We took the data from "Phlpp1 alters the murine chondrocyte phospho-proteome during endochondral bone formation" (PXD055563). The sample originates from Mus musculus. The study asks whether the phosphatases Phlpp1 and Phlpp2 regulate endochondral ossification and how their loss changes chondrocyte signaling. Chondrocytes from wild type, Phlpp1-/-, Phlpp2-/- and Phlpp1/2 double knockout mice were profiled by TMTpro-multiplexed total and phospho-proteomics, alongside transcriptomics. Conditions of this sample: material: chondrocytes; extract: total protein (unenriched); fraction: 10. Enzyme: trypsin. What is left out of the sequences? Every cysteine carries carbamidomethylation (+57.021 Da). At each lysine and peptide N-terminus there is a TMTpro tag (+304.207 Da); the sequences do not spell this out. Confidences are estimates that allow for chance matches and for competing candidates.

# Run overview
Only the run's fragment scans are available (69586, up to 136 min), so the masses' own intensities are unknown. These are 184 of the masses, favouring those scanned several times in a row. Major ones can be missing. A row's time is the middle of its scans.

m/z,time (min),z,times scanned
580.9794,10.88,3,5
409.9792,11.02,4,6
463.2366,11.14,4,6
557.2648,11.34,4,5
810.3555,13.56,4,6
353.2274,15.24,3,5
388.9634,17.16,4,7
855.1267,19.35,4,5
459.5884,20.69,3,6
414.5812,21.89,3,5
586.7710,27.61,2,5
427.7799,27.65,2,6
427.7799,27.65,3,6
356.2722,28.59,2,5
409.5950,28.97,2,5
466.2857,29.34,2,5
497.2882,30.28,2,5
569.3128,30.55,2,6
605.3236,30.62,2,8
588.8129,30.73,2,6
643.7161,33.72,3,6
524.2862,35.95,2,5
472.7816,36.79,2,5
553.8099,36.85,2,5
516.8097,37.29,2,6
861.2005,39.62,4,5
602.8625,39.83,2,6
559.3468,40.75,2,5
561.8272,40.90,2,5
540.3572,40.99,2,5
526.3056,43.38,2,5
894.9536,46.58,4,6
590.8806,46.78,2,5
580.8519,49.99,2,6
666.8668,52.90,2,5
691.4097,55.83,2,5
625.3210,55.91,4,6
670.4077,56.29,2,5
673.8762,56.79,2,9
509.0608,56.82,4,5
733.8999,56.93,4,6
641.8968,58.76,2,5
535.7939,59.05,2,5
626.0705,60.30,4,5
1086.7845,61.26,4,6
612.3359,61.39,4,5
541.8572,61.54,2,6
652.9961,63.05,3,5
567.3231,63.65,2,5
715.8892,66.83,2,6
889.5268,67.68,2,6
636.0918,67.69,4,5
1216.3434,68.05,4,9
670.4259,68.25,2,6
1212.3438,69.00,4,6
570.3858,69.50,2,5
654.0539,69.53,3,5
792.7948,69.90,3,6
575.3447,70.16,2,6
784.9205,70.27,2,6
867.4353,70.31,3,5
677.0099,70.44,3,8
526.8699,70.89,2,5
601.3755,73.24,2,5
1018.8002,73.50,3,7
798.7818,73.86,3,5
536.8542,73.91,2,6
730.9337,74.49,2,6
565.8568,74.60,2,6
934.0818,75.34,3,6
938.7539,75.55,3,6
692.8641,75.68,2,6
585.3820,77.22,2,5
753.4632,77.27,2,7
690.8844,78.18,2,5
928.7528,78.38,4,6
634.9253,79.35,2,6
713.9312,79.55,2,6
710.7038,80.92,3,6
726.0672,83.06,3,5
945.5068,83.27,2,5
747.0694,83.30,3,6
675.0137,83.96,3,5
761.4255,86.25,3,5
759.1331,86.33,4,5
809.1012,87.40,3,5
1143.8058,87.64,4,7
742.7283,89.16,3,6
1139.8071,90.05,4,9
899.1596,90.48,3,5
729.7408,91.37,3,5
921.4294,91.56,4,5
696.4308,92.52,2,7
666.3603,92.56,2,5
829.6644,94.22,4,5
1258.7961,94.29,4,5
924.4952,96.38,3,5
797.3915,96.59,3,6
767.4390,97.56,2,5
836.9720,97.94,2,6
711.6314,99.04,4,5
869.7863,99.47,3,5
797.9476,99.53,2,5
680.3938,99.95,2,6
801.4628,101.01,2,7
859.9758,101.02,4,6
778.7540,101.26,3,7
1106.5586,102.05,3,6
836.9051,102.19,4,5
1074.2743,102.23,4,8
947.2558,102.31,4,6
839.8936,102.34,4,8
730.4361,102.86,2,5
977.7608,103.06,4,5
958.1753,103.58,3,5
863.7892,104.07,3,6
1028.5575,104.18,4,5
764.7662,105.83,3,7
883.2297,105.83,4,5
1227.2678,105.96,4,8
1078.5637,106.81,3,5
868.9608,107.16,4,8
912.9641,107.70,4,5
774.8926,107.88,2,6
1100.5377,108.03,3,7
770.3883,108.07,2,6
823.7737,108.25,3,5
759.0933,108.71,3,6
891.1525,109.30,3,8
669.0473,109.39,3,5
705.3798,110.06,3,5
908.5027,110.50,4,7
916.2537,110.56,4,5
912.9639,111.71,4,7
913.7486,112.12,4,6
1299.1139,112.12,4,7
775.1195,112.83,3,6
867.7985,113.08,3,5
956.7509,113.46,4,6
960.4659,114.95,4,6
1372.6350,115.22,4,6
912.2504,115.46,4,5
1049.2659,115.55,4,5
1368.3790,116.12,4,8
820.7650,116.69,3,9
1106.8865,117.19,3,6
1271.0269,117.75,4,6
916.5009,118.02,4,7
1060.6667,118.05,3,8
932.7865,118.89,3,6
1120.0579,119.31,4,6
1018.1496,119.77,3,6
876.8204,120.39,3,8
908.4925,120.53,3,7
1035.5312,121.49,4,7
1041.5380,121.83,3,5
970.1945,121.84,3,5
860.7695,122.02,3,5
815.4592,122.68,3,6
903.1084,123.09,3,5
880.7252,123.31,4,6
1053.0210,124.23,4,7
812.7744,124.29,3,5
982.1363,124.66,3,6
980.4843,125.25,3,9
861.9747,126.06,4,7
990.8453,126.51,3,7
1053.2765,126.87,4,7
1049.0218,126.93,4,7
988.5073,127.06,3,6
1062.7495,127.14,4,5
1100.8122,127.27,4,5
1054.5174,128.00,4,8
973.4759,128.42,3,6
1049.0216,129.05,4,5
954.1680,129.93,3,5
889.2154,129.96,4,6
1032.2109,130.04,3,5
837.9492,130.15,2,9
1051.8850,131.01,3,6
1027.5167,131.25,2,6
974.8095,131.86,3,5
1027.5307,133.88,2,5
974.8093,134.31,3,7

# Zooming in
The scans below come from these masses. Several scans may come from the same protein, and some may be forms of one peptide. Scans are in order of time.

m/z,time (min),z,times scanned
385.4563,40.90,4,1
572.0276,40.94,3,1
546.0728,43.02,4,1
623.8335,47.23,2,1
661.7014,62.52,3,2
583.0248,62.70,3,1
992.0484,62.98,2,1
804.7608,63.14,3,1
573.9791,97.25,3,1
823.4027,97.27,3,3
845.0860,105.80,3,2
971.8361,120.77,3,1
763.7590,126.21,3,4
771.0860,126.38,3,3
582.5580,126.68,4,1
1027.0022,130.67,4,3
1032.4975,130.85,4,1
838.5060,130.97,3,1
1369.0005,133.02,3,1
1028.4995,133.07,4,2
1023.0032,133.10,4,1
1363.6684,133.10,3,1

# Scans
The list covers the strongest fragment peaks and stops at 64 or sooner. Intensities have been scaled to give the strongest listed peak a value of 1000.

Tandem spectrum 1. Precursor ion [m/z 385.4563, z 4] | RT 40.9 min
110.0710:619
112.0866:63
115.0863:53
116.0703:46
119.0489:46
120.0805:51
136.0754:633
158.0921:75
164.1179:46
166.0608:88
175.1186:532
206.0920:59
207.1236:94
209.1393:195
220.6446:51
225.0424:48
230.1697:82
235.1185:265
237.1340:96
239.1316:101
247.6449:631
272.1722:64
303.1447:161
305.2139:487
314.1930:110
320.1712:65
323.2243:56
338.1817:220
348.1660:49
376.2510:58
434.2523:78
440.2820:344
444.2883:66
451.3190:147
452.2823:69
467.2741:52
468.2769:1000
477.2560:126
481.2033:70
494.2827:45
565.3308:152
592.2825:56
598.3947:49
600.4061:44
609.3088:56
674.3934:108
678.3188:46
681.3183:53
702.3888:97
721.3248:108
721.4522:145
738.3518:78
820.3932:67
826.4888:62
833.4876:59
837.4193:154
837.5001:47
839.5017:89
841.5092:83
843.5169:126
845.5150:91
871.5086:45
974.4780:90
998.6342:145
Sequences that fit:
1. YPHVEDYRR | very strong, 99%
Annotated peaks: {"110.0710": "Imm-H", "112.0866": "Imm-R-NH3", "136.0754": "Imm-Y", "158.0921": "y1-NH3", "175.1186": "y1", "207.1236": "int PH-CO", "209.1393": "int HV-CO", "235.1185": "int PH", "237.1340": "int HV", "239.1316": "y3-NH3²⁺", "247.6449": "y3²⁺", "305.2139": "cleaved tag", "314.1930": "y2-NH3", "320.1712": "int YR", "440.2820": "a1", "468.2769": "b1", "477.2560": "y3-NH3", "481.2033": "int HVED", "494.2827": "y3", "565.3308": "b2", "592.2825": "y4-NH3", "609.3088": "y4", "674.3934": "a3", "702.3888": "b3", "721.3248": "y5-NH3", "738.3518": "y5", "820.3932": "y6-NH3", "837.4193": "y6", "974.4780": "y7"}

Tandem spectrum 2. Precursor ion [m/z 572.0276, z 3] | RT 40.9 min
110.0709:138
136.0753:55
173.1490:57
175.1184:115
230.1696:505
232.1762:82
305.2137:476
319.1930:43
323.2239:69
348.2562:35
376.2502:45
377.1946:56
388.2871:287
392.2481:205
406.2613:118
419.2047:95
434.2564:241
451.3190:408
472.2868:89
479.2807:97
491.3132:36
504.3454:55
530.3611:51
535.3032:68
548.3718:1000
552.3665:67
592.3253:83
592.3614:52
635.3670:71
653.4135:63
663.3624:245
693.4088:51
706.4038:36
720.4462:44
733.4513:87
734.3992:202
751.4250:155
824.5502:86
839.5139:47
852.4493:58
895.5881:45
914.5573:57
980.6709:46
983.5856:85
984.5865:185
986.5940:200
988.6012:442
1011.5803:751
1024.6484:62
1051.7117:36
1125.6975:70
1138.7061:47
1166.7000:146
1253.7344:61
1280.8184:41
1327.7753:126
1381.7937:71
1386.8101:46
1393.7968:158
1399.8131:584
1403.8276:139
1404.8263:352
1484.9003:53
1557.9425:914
Sequences that fit:
1. ETGAAKPK | very strong, 99%
Annotated peaks: {"305.2137": "cleaved tag", "406.2613": "a1", "434.2564": "b1", "451.3190": "y1", "530.3611": "y2-H2O", "535.3032": "b2", "548.3718": "y2", "592.3253": "b3", "635.3670": "a4", "663.3624": "b4", "706.4038": "a5", "734.3992": "b5", "980.6709": "y3", "1051.7117": "y4", "1138.7061": "a6", "1166.7000": "b6", "1280.8184": "y7"}

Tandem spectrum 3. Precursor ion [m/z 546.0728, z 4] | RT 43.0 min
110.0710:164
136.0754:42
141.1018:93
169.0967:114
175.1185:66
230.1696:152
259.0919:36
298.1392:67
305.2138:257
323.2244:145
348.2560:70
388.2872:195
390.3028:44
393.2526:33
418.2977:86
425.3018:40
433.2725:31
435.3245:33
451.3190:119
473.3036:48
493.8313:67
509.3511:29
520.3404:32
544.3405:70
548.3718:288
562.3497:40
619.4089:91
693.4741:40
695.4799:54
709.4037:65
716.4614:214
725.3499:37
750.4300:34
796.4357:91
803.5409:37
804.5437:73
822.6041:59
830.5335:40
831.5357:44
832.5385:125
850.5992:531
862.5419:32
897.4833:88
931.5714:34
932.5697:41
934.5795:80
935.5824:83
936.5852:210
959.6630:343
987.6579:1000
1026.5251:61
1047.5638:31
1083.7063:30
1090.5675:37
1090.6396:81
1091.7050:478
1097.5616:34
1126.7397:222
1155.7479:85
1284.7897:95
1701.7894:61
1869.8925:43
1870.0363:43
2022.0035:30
Sequences that fit:
1. LKHPAETSKEE | very strong, 99%
Annotated peaks: {"110.0710": "Imm-H", "259.0919": "y2-H2O", "298.1392": "int PAE", "305.2138": "cleaved tag", "390.3028": "a1", "418.2977": "b1", "709.4037": "y3", "750.4300": "int ETSK", "796.4357": "y4", "822.6041": "a2", "850.5992": "b2", "897.4833": "y5", "959.6630": "a3", "987.6579": "b3", "1026.5251": "y6", "1097.5616": "y7", "1155.7479": "b5", "1284.7897": "b6"}

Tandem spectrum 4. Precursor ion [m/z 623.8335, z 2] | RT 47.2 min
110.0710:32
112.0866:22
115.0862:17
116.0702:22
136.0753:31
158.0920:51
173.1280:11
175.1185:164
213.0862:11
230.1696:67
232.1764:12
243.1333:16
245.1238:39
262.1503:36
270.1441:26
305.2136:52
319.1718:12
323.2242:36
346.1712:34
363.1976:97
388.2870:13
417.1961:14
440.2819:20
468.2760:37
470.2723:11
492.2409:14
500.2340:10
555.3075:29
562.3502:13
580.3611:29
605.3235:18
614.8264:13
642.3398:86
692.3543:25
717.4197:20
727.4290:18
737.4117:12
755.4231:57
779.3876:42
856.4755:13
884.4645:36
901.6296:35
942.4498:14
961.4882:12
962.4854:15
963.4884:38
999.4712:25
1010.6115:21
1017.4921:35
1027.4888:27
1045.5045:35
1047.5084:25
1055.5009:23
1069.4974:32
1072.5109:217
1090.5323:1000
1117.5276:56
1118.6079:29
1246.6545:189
Sequences that fit:
1. YSSLETSR | very strong, 99%
Annotated peaks: {"112.0866": "Imm-R-NH3", "136.0753": "Imm-Y", "158.0920": "y1-NH3", "175.1185": "y1", "245.1238": "y2-NH3", "262.1503": "y2", "305.2136": "cleaved tag", "346.1712": "y3-NH3", "363.1976": "y3", "417.1961": "int SSLE", "440.2819": "a1", "468.2760": "b1", "492.2409": "y4", "555.3075": "b2", "605.3235": "y5", "614.8264": "p-H2O²⁺", "642.3398": "b3", "692.3543": "y6", "727.4290": "a4", "737.4117": "b4-H2O", "755.4231": "b4", "779.3876": "y7", "856.4755": "a5", "884.4645": "b5", "1246.6545": "p"}

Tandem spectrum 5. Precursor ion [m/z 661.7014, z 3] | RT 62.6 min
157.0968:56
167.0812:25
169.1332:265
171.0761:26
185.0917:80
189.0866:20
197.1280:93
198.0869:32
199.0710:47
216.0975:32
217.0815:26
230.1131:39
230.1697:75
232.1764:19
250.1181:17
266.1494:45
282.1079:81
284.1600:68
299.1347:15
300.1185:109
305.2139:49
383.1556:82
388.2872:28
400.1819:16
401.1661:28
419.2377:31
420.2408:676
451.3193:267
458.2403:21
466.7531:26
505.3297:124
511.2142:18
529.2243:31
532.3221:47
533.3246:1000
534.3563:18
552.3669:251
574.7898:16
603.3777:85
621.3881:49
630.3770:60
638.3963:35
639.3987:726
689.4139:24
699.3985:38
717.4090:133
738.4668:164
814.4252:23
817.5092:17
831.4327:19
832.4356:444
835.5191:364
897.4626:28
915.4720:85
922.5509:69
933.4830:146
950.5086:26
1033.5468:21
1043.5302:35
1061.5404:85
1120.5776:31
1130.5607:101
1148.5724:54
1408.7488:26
Sequences that fit:
1. DIPSDTQSPVSTK | very strong, 99%
Annotated peaks: {"157.0968": "int PS-CO", "167.0812": "int PS-H2O", "169.1332": "int PV-CO", "171.0761": "int ST-H2O", "185.0917": "int PS", "189.0866": "int ST", "197.1280": "int PV", "198.0869": "int QS-H2O", "199.0710": "int DT-H2O", "216.0975": "int QS", "217.0815": "int DT", "230.1131": "int TQ", "266.1494": "int SPV-H2O", "282.1079": "int PSD-H2O", "284.1600": "int SPV", "300.1185": "int PSD", "305.2139": "cleaved tag", "401.1661": "int PSDT", "420.2408": "b1", "451.3193": "y1", "505.3297": "a2", "529.2243": "int PSDTQ", "533.3246": "b2", "534.3563": "y2-H2O", "552.3669": "y2", "621.3881": "y3-H2O", "630.3770": "b3", "639.3987": "y3", "689.4139": "a4", "699.3985": "b4-H2O", "717.4090": "b4", "738.4668": "y4", "814.4252": "b5-H2O", "817.5092": "y5-H2O", "832.4356": "b5", "835.5191": "y5", "915.4720": "b6-H2O", "922.5509": "y6", "933.4830": "b6", "1033.5468": "a7", "1043.5302": "b7-H2O", "1061.5404": "b7", "1120.5776": "a8", "1130.5607": "b8-H2O", "1148.5724": "b8"}

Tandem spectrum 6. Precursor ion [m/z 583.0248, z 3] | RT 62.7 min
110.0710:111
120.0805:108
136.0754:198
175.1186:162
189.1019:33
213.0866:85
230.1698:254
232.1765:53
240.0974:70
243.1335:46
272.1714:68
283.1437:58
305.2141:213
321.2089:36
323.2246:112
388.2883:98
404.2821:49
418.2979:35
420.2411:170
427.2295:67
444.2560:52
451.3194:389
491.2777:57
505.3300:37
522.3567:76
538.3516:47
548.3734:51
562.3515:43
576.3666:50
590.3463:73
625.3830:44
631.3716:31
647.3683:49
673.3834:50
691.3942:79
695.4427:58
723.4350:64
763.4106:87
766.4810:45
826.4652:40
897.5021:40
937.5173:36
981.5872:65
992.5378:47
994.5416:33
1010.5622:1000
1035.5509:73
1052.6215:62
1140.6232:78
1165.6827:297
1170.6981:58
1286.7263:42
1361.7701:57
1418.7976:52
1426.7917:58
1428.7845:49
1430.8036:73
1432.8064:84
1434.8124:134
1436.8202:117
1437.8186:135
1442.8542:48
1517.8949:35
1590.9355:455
Sequences that fit:
1. DKEALMK | strong, 85%
Annotated peaks: {"305.2141": "cleaved tag", "420.2411": "b1", "451.3194": "y1", "695.4427": "y3", "766.4810": "y4", "981.5872": "b3", "1052.6215": "b4"}
Probable co-eluting peptide: VTAFPATR (2+, m/z 583.85): y1 175.1186, y4 444.2560, b2 505.3300, b3 576.3666, b4 723.4350, y7 763.4106

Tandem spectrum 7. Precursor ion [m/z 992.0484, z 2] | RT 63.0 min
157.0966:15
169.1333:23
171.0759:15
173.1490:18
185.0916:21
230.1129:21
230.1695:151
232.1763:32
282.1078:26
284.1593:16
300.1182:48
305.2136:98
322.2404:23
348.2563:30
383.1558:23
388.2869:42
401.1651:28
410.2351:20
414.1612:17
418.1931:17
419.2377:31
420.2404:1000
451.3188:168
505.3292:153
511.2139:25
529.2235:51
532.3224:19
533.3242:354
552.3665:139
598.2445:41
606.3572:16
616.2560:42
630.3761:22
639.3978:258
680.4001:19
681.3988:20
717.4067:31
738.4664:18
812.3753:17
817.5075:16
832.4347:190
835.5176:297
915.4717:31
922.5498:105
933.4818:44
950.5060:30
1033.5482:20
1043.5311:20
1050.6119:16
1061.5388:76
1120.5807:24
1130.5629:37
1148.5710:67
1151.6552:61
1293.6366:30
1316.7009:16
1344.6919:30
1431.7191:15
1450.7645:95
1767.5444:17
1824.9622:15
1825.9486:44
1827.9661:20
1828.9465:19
Same neutral mass as scan 5, at another charge and at about the same time. Shared peaks include that scan's b7, b8, y1, y2, y3, y4, y5 and y6.
Sequences that fit:
1. DIPSDTQSPVSTK | very strong, 99%
Annotated peaks: {"157.0966": "int PS-CO", "185.0916": "int PS", "230.1129": "int TQ", "282.1078": "int PSD-H2O", "284.1593": "int SPV", "300.1182": "int PSD", "305.2136": "cleaved tag", "401.1651": "int PSDT", "420.2404": "b1", "451.3188": "y1", "505.3292": "a2", "529.2235": "int PSDTQ", "533.3242": "b2", "552.3665": "y2", "616.2560": "int PSDTQS", "630.3761": "b3", "639.3978": "y3", "717.4067": "b4", "738.4664": "y4", "817.5075": "y5-H2O", "832.4347": "b5", "835.5176": "y5", "915.4717": "b6-H2O", "922.5498": "y6", "933.4818": "b6", "1033.5482": "a7", "1043.5311": "b7-H2O", "1050.6119": "y7", "1061.5388": "b7", "1120.5807": "a8", "1130.5629": "b8-H2O", "1148.5710": "b8", "1151.6552": "y8", "1316.7009": "a10", "1344.6919": "b10", "1431.7191": "b11", "1450.7645": "y11"}

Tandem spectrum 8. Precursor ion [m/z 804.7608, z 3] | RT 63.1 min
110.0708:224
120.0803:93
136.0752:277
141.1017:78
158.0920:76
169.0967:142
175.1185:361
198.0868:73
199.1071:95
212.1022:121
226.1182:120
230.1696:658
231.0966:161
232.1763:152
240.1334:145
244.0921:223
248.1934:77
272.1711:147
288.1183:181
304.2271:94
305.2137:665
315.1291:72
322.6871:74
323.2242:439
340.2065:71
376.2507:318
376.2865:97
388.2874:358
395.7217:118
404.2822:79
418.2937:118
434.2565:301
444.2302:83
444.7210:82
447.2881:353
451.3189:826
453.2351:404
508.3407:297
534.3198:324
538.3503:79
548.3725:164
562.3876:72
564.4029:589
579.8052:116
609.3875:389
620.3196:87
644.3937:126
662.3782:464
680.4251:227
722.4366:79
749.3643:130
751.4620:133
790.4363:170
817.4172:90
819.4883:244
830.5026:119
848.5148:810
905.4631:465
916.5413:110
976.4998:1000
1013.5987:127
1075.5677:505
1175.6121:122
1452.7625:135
Sequences that fit:
1. AASQQDAVTEGAMPAATGK | very strong, 99%
Annotated peaks: {"141.1017": "int PA-CO", "169.0967": "int PA", "231.0966": "int TE", "240.1334": "int PAA", "244.0921": "int QD", "288.1183": "int TEG", "305.2137": "cleaved tag", "315.1291": "int QDA", "376.2507": "b1", "447.2881": "b2", "451.3189": "y1", "508.3407": "y2", "534.3198": "b3", "609.3875": "y3", "662.3782": "b4", "680.4251": "y4", "751.4620": "y5", "790.4363": "b5", "830.5026": "y6-H2O", "848.5148": "y6", "905.4631": "b6", "976.4998": "b7", "1075.5677": "b8"}

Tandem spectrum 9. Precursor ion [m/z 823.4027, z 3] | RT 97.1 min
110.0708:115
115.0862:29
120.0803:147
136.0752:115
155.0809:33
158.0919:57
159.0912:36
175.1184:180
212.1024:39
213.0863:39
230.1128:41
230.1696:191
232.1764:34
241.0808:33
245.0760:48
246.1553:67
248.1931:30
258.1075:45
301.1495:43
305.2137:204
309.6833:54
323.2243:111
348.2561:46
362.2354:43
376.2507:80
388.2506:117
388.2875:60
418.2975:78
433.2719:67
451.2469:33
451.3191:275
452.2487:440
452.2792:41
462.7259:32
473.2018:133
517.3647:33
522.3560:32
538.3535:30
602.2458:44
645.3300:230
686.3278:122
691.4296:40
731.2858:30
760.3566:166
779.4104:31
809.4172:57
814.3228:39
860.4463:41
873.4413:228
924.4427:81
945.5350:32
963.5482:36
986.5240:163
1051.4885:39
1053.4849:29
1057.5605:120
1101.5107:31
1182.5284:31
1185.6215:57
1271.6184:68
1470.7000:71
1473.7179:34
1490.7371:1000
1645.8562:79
Sequences that fit:
1. M(ox)PPYDEETQAIIDAAQEAR | very strong, 99%
Annotated peaks: {"136.0752": "Imm-Y", "158.0919": "y1-NH3", "175.1184": "y1", "246.1553": "y2", "258.1075": "int DAA", "301.1495": "int TQA", "305.2137": "cleaved tag", "452.2487": "b1", "473.2018": "int PPYD", "602.2458": "int PPYDE", "645.3300": "y6", "731.2858": "int PPYDEE", "760.3566": "y7", "809.4172": "b4", "860.4463": "b5-CH4SO", "873.4413": "y8", "924.4427": "b5", "986.5240": "y9", "1053.4849": "b6", "1057.5605": "y10", "1182.5284": "b7", "1185.6215": "y11"}

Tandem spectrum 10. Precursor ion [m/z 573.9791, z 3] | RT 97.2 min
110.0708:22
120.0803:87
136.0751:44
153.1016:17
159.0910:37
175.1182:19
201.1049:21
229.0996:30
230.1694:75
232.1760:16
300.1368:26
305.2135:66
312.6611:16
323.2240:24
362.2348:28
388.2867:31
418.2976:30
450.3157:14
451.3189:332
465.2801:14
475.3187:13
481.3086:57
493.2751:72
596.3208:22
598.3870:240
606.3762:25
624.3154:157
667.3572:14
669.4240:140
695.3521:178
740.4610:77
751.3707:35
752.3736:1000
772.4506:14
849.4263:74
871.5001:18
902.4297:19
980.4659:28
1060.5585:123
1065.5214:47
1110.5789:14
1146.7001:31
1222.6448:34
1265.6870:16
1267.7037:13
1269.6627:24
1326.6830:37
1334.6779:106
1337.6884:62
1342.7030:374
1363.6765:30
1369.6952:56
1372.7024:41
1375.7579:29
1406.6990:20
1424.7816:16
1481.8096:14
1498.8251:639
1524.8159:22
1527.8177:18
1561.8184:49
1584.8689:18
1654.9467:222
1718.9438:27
Sequences that fit:
1. GMMAGPMAAFK | very strong, 99%
Annotated peaks: {"120.0803": "Imm-F", "201.1049": "int PM-CO", "229.0996": "int PM", "300.1368": "int PMA", "305.2135": "cleaved tag", "362.2348": "b1", "451.3189": "y1", "465.2801": "a2", "493.2751": "b2", "596.3208": "a3", "598.3870": "y2", "624.3154": "b3", "667.3572": "a4", "669.4240": "y3", "695.3521": "b4", "740.4610": "y4", "752.3736": "b5", "849.4263": "b6", "871.5001": "y5", "980.4659": "b7"}

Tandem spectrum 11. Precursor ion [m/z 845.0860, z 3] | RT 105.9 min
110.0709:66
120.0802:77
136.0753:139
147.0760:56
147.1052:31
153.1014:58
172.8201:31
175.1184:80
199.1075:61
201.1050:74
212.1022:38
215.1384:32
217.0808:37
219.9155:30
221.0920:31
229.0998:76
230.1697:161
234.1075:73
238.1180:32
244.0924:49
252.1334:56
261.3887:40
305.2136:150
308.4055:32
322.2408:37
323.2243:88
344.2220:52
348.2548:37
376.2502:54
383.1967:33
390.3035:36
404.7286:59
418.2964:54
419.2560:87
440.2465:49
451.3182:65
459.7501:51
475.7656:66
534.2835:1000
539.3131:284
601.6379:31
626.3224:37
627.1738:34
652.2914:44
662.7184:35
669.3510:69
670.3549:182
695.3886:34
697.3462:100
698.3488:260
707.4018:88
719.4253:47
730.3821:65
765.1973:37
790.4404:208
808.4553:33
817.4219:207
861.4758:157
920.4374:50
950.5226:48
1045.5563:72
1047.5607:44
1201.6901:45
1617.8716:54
Sequences that fit: no peptide assigned

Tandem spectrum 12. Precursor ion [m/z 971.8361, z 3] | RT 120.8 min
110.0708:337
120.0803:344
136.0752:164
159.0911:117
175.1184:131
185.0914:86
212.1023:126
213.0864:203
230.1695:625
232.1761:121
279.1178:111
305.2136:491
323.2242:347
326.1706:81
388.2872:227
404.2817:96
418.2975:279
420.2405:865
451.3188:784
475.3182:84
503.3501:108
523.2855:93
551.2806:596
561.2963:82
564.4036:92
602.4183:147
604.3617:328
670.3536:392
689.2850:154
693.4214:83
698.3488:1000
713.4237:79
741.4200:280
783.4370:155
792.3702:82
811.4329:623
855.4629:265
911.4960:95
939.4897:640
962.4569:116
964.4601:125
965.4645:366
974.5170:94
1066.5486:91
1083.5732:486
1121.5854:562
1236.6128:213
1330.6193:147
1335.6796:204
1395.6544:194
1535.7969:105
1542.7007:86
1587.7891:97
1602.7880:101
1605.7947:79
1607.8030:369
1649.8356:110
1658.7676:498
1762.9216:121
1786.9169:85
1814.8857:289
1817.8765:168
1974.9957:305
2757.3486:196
Sequences that fit: no peptide assigned

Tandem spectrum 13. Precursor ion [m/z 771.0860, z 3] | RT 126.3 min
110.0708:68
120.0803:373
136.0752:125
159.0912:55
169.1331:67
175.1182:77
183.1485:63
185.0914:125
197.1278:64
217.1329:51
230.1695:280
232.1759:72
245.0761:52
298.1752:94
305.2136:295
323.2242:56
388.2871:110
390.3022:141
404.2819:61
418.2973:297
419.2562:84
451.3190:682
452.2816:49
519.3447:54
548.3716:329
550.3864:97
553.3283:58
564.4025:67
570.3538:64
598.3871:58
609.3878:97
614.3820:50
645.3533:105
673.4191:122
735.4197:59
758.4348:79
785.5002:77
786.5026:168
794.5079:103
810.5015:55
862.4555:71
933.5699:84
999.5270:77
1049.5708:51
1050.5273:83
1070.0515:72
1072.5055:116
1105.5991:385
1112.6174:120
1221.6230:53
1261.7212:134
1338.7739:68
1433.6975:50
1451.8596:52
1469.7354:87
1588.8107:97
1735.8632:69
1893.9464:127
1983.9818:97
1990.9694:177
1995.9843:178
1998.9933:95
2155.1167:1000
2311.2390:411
Sequences that fit: no reliable match

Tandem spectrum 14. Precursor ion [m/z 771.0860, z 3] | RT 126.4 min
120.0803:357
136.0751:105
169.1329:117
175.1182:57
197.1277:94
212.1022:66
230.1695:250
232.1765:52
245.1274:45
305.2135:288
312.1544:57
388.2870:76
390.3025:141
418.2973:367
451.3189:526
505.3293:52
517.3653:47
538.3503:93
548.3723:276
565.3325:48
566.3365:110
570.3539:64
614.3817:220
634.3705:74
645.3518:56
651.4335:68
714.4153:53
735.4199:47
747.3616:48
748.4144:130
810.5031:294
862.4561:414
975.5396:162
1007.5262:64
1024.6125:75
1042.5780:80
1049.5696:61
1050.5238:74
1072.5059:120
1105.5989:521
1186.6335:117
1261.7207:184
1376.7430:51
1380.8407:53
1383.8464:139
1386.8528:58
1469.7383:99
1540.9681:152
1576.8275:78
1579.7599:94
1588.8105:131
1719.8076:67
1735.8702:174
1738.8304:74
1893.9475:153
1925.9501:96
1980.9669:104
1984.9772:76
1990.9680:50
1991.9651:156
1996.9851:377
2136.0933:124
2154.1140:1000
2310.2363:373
Sequences that fit: none found

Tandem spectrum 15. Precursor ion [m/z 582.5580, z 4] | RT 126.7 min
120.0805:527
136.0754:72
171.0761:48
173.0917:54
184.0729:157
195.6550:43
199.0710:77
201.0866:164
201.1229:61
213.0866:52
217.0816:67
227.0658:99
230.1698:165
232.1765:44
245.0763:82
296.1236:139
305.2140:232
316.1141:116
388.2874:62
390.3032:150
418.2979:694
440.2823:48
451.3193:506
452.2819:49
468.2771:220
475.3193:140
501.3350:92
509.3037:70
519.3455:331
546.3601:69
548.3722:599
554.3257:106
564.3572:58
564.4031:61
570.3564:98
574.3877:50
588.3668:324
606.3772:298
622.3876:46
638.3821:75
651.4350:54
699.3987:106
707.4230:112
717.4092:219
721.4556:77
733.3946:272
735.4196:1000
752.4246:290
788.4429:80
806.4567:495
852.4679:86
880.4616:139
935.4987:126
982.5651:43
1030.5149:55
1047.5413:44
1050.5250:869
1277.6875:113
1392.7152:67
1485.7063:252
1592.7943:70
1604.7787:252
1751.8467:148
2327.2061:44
Sequences that fit: none found

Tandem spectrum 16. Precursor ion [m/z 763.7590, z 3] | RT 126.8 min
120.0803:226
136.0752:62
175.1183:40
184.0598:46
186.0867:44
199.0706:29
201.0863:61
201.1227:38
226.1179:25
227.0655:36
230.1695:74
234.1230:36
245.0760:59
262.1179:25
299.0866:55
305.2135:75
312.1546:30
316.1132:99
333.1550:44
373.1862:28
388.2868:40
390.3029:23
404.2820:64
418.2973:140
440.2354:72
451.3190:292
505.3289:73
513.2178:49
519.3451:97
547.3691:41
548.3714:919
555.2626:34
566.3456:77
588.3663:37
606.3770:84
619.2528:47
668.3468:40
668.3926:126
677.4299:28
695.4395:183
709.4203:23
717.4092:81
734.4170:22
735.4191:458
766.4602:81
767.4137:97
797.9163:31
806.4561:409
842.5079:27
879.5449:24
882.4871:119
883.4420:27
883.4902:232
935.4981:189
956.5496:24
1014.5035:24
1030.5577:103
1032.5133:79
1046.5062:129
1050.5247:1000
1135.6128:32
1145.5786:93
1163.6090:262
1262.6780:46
Sequences that fit:
1. ITSEAEDLVANFFPK | very strong, 99%
Annotated peaks: {"120.0803": "Imm-F", "186.0867": "int AN", "201.0863": "int EA", "227.0655": "int ED-H2O", "234.1230": "int NF-CO", "245.0760": "int ED", "262.1179": "int NF", "305.2135": "cleaved tag", "316.1132": "int AED", "333.1550": "int ANF", "390.3029": "a1", "418.2973": "b1", "451.3190": "y1", "519.3451": "b2", "548.3714": "y2", "588.3663": "b3-H2O", "606.3770": "b3", "677.4299": "y3-H2O", "695.4395": "y3", "717.4092": "b4-H2O", "735.4191": "b4", "806.4561": "b5", "842.5079": "y4", "935.4981": "b6", "956.5496": "y5", "1032.5133": "b7-H2O", "1050.5247": "b7", "1135.6128": "a8", "1163.6090": "b8", "1262.6780": "b9"}
Probable co-eluting peptide: VTYVDFLVYDVLDQHR (3+, m/z 762.74): y1 175.1183, y3 440.2354, b2 505.3289, y4 555.2626, y5 668.3468, b3 668.3926, y6 767.4137, b5 882.4871

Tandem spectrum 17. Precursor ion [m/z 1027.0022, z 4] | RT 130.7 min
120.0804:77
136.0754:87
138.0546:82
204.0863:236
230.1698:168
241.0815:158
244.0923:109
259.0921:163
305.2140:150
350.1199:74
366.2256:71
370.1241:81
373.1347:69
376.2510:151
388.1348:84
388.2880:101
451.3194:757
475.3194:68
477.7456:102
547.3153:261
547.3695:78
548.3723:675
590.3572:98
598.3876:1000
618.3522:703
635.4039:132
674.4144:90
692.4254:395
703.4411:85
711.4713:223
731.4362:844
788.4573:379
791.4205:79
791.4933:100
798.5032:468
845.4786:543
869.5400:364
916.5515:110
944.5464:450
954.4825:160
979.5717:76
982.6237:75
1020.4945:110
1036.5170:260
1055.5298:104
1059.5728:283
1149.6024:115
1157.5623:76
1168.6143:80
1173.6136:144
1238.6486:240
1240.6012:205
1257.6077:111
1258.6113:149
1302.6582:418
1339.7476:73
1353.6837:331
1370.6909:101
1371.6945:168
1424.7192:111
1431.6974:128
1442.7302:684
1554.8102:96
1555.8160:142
Sequences that fit:
1. AGNALGGVDNEEEEELGDEAMM(ox)ALDQNLASLFK | weak, 50%
2. AGNALGGVDNEEEEELGDEAM(ox)MALDQNLASLFK | weak, 50%
Positional isomers that this scan does not fully resolve.
Annotated peaks for the leading candidate: {"120.0804": "Imm-F", "241.0815": "int EE-H2O", "244.0923": "int NE", "259.0921": "int EE", "305.2140": "cleaved tag", "350.1199": "int AMM(ox)", "370.1241": "int EEE-H2O", "373.1347": "int NEE", "376.2510": "b1", "388.1348": "int EEE", "451.3194": "y1", "547.3153": "b3", "590.3572": "a4", "598.3876": "y2", "618.3522": "b4", "703.4411": "a5", "711.4713": "y3", "731.4362": "b5", "788.4573": "b6", "798.5032": "y4", "845.4786": "b7", "869.5400": "y5", "916.5515": "a8", "944.5464": "b8", "982.6237": "y6", "1059.5728": "b9", "1173.6136": "b10", "1302.6582": "b11", "1339.7476": "y9", "1431.6974": "b12"}

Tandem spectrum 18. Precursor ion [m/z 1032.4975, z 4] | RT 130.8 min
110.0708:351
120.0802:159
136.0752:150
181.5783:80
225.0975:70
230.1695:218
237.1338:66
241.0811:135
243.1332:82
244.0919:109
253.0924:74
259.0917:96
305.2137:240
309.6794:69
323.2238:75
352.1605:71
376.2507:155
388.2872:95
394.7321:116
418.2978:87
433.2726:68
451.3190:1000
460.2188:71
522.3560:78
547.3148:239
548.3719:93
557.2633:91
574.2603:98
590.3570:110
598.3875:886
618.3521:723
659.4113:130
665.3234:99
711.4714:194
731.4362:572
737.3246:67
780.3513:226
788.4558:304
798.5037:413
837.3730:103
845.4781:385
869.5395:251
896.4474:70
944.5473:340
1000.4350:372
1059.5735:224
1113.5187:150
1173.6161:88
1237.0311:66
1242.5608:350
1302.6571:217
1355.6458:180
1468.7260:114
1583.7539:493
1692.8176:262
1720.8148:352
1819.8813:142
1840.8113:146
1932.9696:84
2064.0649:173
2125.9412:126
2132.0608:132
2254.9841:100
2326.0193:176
Sequences that fit:
1. AGNALGGVDNEEEEELGDEAM(ox)MALDQNLASLFK + a sodium ion in place of a proton (+21.982 Da) (site open) | moderate, 70%
2. AGNALGGVDNEEEEELGDEAMM(ox)ALDQNLASLFK with a sodium ion in place of a proton (+21.982 Da) (unlocalised) | very weak, 20%
Positional isomers that this scan does not fully resolve.
Annotated peaks for the leading candidate: {"120.0802": "Imm-F", "241.0811": "int EE-H2O", "243.1332": "int EL", "244.0919": "int NE", "259.0917": "int EE", "305.2137": "cleaved tag", "376.2507": "b1", "433.2726": "b2", "451.3190": "y1", "547.3148": "b3", "590.3570": "a4", "598.3875": "y2", "618.3521": "b4", "711.4714": "y3", "731.4362": "b5", "788.4558": "b6", "798.5037": "y4", "845.4781": "b7", "869.5395": "y5", "944.5473": "b8", "1059.5735": "b9", "1173.6161": "b10", "1302.6571": "b11", "1840.8113": "b15", "2125.9412": "b18", "2254.9841": "b19", "2326.0193": "b20"}

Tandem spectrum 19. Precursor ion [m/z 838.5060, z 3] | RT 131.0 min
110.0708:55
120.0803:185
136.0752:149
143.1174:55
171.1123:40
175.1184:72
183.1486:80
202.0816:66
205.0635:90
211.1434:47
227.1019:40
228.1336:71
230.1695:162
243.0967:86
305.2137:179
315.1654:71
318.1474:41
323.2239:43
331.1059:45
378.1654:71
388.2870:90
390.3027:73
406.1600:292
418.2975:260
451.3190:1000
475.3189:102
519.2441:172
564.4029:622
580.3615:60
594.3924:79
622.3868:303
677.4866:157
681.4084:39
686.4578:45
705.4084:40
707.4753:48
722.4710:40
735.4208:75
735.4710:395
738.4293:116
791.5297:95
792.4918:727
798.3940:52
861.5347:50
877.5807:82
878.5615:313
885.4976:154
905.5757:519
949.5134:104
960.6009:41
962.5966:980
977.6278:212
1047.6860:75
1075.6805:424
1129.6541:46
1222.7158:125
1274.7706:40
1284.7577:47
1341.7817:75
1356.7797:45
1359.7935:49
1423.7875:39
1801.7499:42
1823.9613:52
Sequences that fit:
1. IGFLGLGLM(ox)GSGIVSNLLK | very strong, 99%
Annotated peaks: {"120.0803": "Imm-F", "143.1174": "int LG-CO", "171.1123": "int LG", "202.0816": "int SN", "205.0635": "int M(ox)G", "228.1336": "int NL", "305.2137": "cleaved tag", "315.1654": "int SNL", "318.1474": "int GLM(ox)", "390.3027": "a1", "418.2975": "b1", "451.3190": "y1", "475.3189": "b2", "564.4029": "y2", "594.3924": "a3", "622.3868": "b3", "677.4866": "y3", "707.4753": "a4", "735.4710": "b4", "791.5297": "y4", "792.4918": "b5", "861.5347": "y5-NH3", "877.5807": "a6", "878.5615": "y5", "905.5757": "b6", "960.6009": "y6-NH3", "962.5966": "b7", "977.6278": "y6", "1047.6860": "a8", "1075.6805": "b8", "1222.7158": "b9", "1274.7706": "y10-NH3", "1359.7935": "b12-CH4SO", "1423.7875": "b12"}
Probable co-eluting peptide: TLESVDPLGGLNTIDILTAIR (3+, m/z 839.15): y1 175.1184, y6 686.4578, b4 735.4208, b6 949.5134, y10 1129.6541, y13 1356.7797

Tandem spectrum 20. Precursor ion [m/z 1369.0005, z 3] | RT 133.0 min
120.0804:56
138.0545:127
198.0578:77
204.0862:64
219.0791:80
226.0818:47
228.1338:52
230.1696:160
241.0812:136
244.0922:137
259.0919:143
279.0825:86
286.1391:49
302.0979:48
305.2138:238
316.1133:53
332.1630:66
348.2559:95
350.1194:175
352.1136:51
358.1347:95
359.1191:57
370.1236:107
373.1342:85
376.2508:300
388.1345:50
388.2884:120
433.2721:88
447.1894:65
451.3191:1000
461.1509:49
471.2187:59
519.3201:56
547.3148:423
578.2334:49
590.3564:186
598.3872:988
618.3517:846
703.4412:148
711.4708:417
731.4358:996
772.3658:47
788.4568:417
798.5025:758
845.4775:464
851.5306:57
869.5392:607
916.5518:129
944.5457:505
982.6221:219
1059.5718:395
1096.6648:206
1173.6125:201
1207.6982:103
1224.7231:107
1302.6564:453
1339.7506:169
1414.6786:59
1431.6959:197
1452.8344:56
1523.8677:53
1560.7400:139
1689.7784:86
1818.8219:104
Sequences that fit:
1. AGNALGGVDNEEEEELGDEAMM(ox)ALDQNLASLFK | weak, 50%
2. AGNALGGVDNEEEEELGDEAM(ox)MALDQNLASLFK | weak, 45%
Positional isomers that this scan does not fully resolve.
Annotated peaks for the leading candidate: {"120.0804": "Imm-F", "219.0791": "int M(ox)A", "226.0818": "int NE-H2O", "228.1338": "int NL", "241.0812": "int EE-H2O", "244.0922": "int NE", "259.0919": "int EE", "279.0825": "int MM(ox)", "286.1391": "int LGD", "302.0979": "int GDE", "305.2138": "cleaved tag", "316.1133": "int DEA", "332.1630": "int M(ox)AL", "348.2559": "a1", "350.1194": "int AMM(ox)", "358.1347": "int DQN", "359.1191": "int DNE", "370.1236": "int EEE-H2O", "373.1342": "int NEE", "376.2508": "b1", "388.1345": "int EEE", "433.2721": "b2", "447.1894": "int M(ox)ALD", "451.3191": "y1", "471.2187": "int LDQN", "519.3201": "a3", "547.3148": "b3", "590.3564": "a4", "598.3872": "y2", "618.3517": "b4", "703.4412": "a5", "711.4708": "y3", "731.4358": "b5", "788.4568": "b6", "798.5025": "y4", "845.4775": "b7", "851.5306": "y5-H2O", "869.5392": "y5", "916.5518": "a8", "944.5457": "b8", "982.6221": "y6", "1059.5718": "b9", "1096.6648": "y7", "1173.6125": "b10", "1207.6982": "y8-NH3", "1224.7231": "y8", "1302.6564": "b11", "1339.7506": "y9", "1414.6786": "b12-NH3", "1431.6959": "b12", "1452.8344": "y10", "1523.8677": "y11", "1560.7400": "b13", "1689.7784": "b14", "1818.8219": "b15"}

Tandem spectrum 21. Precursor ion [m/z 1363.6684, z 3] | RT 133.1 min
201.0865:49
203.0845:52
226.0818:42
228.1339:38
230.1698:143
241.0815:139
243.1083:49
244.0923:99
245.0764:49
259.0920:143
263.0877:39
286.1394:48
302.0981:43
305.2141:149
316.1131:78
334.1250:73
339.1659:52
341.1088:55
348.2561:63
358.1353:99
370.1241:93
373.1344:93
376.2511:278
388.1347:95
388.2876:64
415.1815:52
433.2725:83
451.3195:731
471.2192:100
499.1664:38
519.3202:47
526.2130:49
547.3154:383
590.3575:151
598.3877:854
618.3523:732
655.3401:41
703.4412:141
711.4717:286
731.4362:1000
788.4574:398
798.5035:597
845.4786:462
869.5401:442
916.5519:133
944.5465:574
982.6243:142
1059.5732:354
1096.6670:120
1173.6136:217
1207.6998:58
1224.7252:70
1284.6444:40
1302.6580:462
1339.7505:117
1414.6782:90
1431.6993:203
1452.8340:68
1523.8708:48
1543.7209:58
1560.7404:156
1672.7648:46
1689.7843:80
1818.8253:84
Sequences that fit:
1. AGNALGGVDNEEEEELGDEAMMALDQNLASLFK | very strong, 99%
Annotated peaks: {"201.0865": "int EA", "203.0845": "int AM", "226.0818": "int NE-H2O", "228.1339": "int NL", "241.0815": "int EE-H2O", "243.1083": "int QN", "244.0923": "int NE", "245.0764": "int DE", "259.0920": "int EE", "263.0877": "int MM", "286.1394": "int LGD", "302.0981": "int GDE", "305.2141": "cleaved tag", "316.1131": "int DEA", "334.1250": "int AMM", "348.2561": "a1", "358.1353": "int DQN", "370.1241": "int EEE-H2O", "373.1344": "int NEE", "376.2511": "b1", "388.1347": "int EEE", "415.1815": "int ELGD", "433.2725": "b2", "451.3195": "y1", "471.2192": "int LDQN", "519.3202": "a3", "547.3154": "b3", "590.3575": "a4", "598.3877": "y2", "618.3523": "b4", "703.4412": "a5", "711.4717": "y3", "731.4362": "b5", "788.4574": "b6", "798.5035": "y4", "845.4786": "b7", "869.5401": "y5", "916.5519": "a8", "944.5465": "b8", "982.6243": "y6", "1059.5732": "b9", "1096.6670": "y7", "1173.6136": "b10", "1207.6998": "y8-NH3", "1224.7252": "y8", "1284.6444": "b11-H2O", "1302.6580": "b11", "1339.7505": "y9", "1414.6782": "b12-NH3", "1431.6993": "b12", "1452.8340": "y10", "1523.8708": "y11", "1543.7209": "b13-NH3", "1560.7404": "b13", "1672.7648": "b14-NH3", "1689.7843": "b14", "1818.8253": "b15"}

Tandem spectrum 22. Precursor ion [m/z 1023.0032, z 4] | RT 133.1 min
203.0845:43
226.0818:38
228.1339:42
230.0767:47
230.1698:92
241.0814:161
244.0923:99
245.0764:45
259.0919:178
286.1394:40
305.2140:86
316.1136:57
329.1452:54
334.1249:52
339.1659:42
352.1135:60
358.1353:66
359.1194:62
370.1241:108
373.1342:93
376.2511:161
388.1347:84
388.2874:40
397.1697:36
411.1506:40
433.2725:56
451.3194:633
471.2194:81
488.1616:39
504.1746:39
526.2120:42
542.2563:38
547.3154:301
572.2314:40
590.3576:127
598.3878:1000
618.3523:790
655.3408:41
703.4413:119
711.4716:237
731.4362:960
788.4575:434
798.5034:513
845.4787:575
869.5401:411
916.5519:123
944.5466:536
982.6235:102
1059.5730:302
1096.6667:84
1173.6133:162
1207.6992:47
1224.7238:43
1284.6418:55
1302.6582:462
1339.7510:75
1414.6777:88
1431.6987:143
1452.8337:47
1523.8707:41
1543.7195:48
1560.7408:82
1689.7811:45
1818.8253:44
Same neutral mass as scan 21, in a different charge state and at about the same time. Recurring here: scan 21's y4, y5, y6, y7, y8, y9, y10 and y11.
Sequences that fit:
1. AGNALGGVDNEEEEELGDEAMMALDQNLASLFK | very strong, 99%
Annotated peaks: {"203.0845": "int AM", "226.0818": "int NE-H2O", "228.1339": "int NL", "230.0767": "int DN", "241.0814": "int EE-H2O", "244.0923": "int NE", "245.0764": "int DE", "259.0919": "int EE", "286.1394": "int LGD", "305.2140": "cleaved tag", "316.1136": "int DEA", "329.1452": "int VDN", "334.1249": "int AMM", "358.1353": "int DQN", "359.1194": "int DNE", "370.1241": "int EEE-H2O", "373.1342": "int NEE", "376.2511": "b1", "388.1347": "int EEE", "433.2725": "b2", "451.3194": "y1", "471.2194": "int LDQN", "488.1616": "int DNEE", "547.3154": "b3", "590.3576": "a4", "598.3878": "y2", "618.3523": "b4", "703.4413": "a5", "711.4716": "y3", "731.4362": "b5", "788.4575": "b6", "798.5034": "y4", "845.4787": "b7", "869.5401": "y5", "916.5519": "a8", "944.5466": "b8", "982.6235": "y6", "1059.5730": "b9", "1096.6667": "y7", "1173.6133": "b10", "1207.6992": "y8-NH3", "1224.7238": "y8", "1284.6418": "b11-H2O", "1302.6582": "b11", "1339.7510": "y9", "1414.6777": "b12-NH3", "1431.6987": "b12", "1452.8337": "y10", "1523.8707": "y11", "1543.7195": "b13-NH3", "1560.7408": "b13", "1689.7811": "b14", "1818.8253": "b15"}

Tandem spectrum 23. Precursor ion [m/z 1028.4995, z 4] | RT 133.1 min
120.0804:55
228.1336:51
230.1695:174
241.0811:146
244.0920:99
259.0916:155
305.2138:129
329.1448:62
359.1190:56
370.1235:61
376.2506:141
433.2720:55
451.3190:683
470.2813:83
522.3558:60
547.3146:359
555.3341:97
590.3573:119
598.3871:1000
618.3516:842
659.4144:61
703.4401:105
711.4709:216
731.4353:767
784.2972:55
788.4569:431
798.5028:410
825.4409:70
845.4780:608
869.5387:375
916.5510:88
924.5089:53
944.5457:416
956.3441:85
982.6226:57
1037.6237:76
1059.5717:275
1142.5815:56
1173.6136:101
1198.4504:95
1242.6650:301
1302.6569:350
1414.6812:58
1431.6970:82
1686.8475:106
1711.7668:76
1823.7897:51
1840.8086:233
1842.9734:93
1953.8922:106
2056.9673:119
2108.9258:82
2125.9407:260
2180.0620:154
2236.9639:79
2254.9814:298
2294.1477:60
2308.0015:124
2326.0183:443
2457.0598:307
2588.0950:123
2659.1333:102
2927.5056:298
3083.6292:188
Relative to scan 22, the neutral mass is about 21.99 Da heavier. The peaks in common include scan 22's b11, b12, y1, y2, y3, y4, y5 and y6. Shifted by that mass: scan 22's b14 to 1711.7668, b15 to 1840.8086.
Sequences that fit:
1. AGNALGGVDNEEEEELGDEAMMALDQNLASLFK, carrying a sodium ion in place of a proton (+21.982 Da) at an undetermined site | strong, 90%
Annotated peaks: {"120.0804": "Imm-F", "228.1336": "int NL", "241.0811": "int EE-H2O", "244.0920": "int NE", "259.0916": "int EE", "305.2138": "cleaved tag", "329.1448": "int VDN", "359.1190": "int DNE", "376.2506": "b1", "433.2720": "b2", "451.3190": "y1", "547.3146": "b3", "590.3573": "a4", "598.3871": "y2", "618.3516": "b4", "703.4401": "a5", "711.4709": "y3", "731.4353": "b5", "788.4569": "b6", "798.5028": "y4", "845.4780": "b7", "869.5387": "y5", "916.5510": "a8", "944.5457": "b8", "982.6226": "y6", "1059.5717": "b9", "1173.6136": "b10", "1302.6569": "b11", "1414.6812": "b12-NH3", "1431.6970": "b12", "1711.7668": "b14", "1823.7897": "b15-NH3", "1840.8086": "b15", "1953.8922": "b16", "2108.9258": "b18-NH3", "2125.9407": "b18", "2236.9639": "b19-H2O", "2254.9814": "b19", "2308.0015": "b20-H2O", "2326.0183": "b20", "2457.0598": "b21", "2588.0950": "b22", "2659.1333": "b23"}

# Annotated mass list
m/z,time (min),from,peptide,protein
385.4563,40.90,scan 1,YPHVEDYRR,Psme3
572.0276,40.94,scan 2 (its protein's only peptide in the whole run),ETGAAKPK,Clasrp (rests on one peptide)
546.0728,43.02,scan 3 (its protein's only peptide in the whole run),LKHPAETSKEE,Mfsd10 (rests on one peptide)
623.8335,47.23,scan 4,YSSLETSR,Pggt1b
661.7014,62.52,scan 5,DIPSDTQSPVSTK,Mybbp1a
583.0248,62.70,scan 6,DKEALMK,Mybbp1a
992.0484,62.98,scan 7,DIPSDTQSPVSTK,Mybbp1a
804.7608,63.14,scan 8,AASQQDAVTEGAMPAATGK,Mybbp1a
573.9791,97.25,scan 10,GMMAGPMAAFK,Glyr1
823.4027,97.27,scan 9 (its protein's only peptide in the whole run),M(ox)PPYDEETQAIIDAAQEAR,Prkcsh (rests on one peptide)
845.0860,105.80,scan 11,not assigned,-
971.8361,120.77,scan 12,not assigned,-
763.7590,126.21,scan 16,ITSEAEDLVANFFPK,Psme3
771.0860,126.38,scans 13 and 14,not assigned,-
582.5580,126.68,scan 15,not assigned,-
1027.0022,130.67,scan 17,AGNALGGVDNEEEEELGDEAMM(ox)ALDQNLASLFK (site uncertain),Mybbp1a
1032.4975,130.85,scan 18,AGNALGGVDNEEEEELGDEAM(ox)MALDQNLASLFK + a sodium ion in place of a proton (+21.982 Da) (site open) (site uncertain),Mybbp1a
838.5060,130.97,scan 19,IGFLGLGLM(ox)GSGIVSNLLK,Glyr1
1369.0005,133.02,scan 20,AGNALGGVDNEEEEELGDEAMM(ox)ALDQNLASLFK (site uncertain),Mybbp1a
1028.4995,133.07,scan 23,"AGNALGGVDNEEEEELGDEAMMALDQNLASLFK and a sodium ion in place of a proton (+21.982 Da), position not fixed by the fragments",Mybbp1a
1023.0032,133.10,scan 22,AGNALGGVDNEEEEELGDEAMMALDQNLASLFK,Mybbp1a
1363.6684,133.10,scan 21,AGNALGGVDNEEEEELGDEAMMALDQNLASLFK,Mybbp1a

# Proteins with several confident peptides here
- Scans 1 and 16: 2 peptides of Proteasome activator complex subunit 3 (Psme3, P61290). These scans cover residues 22-36 and 196-204 of its 254 residues.
- Scans 5, 6, 7, 8, 17, 18, 20, 21, 22 and 23: 4 peptides of Myb-binding protein 1A (Mybbp1a, Q7TPV4). These scans cover residues 150-156, 765-797, 1157-1169 and 1196-1214 of its 1344 residues.
- Scans 10 and 19: 2 peptides of Cytokine-like nuclear factor N-PAC (Glyr1, Q922P9). These scans cover residues 190-200 and 269-287 of its 546 residues.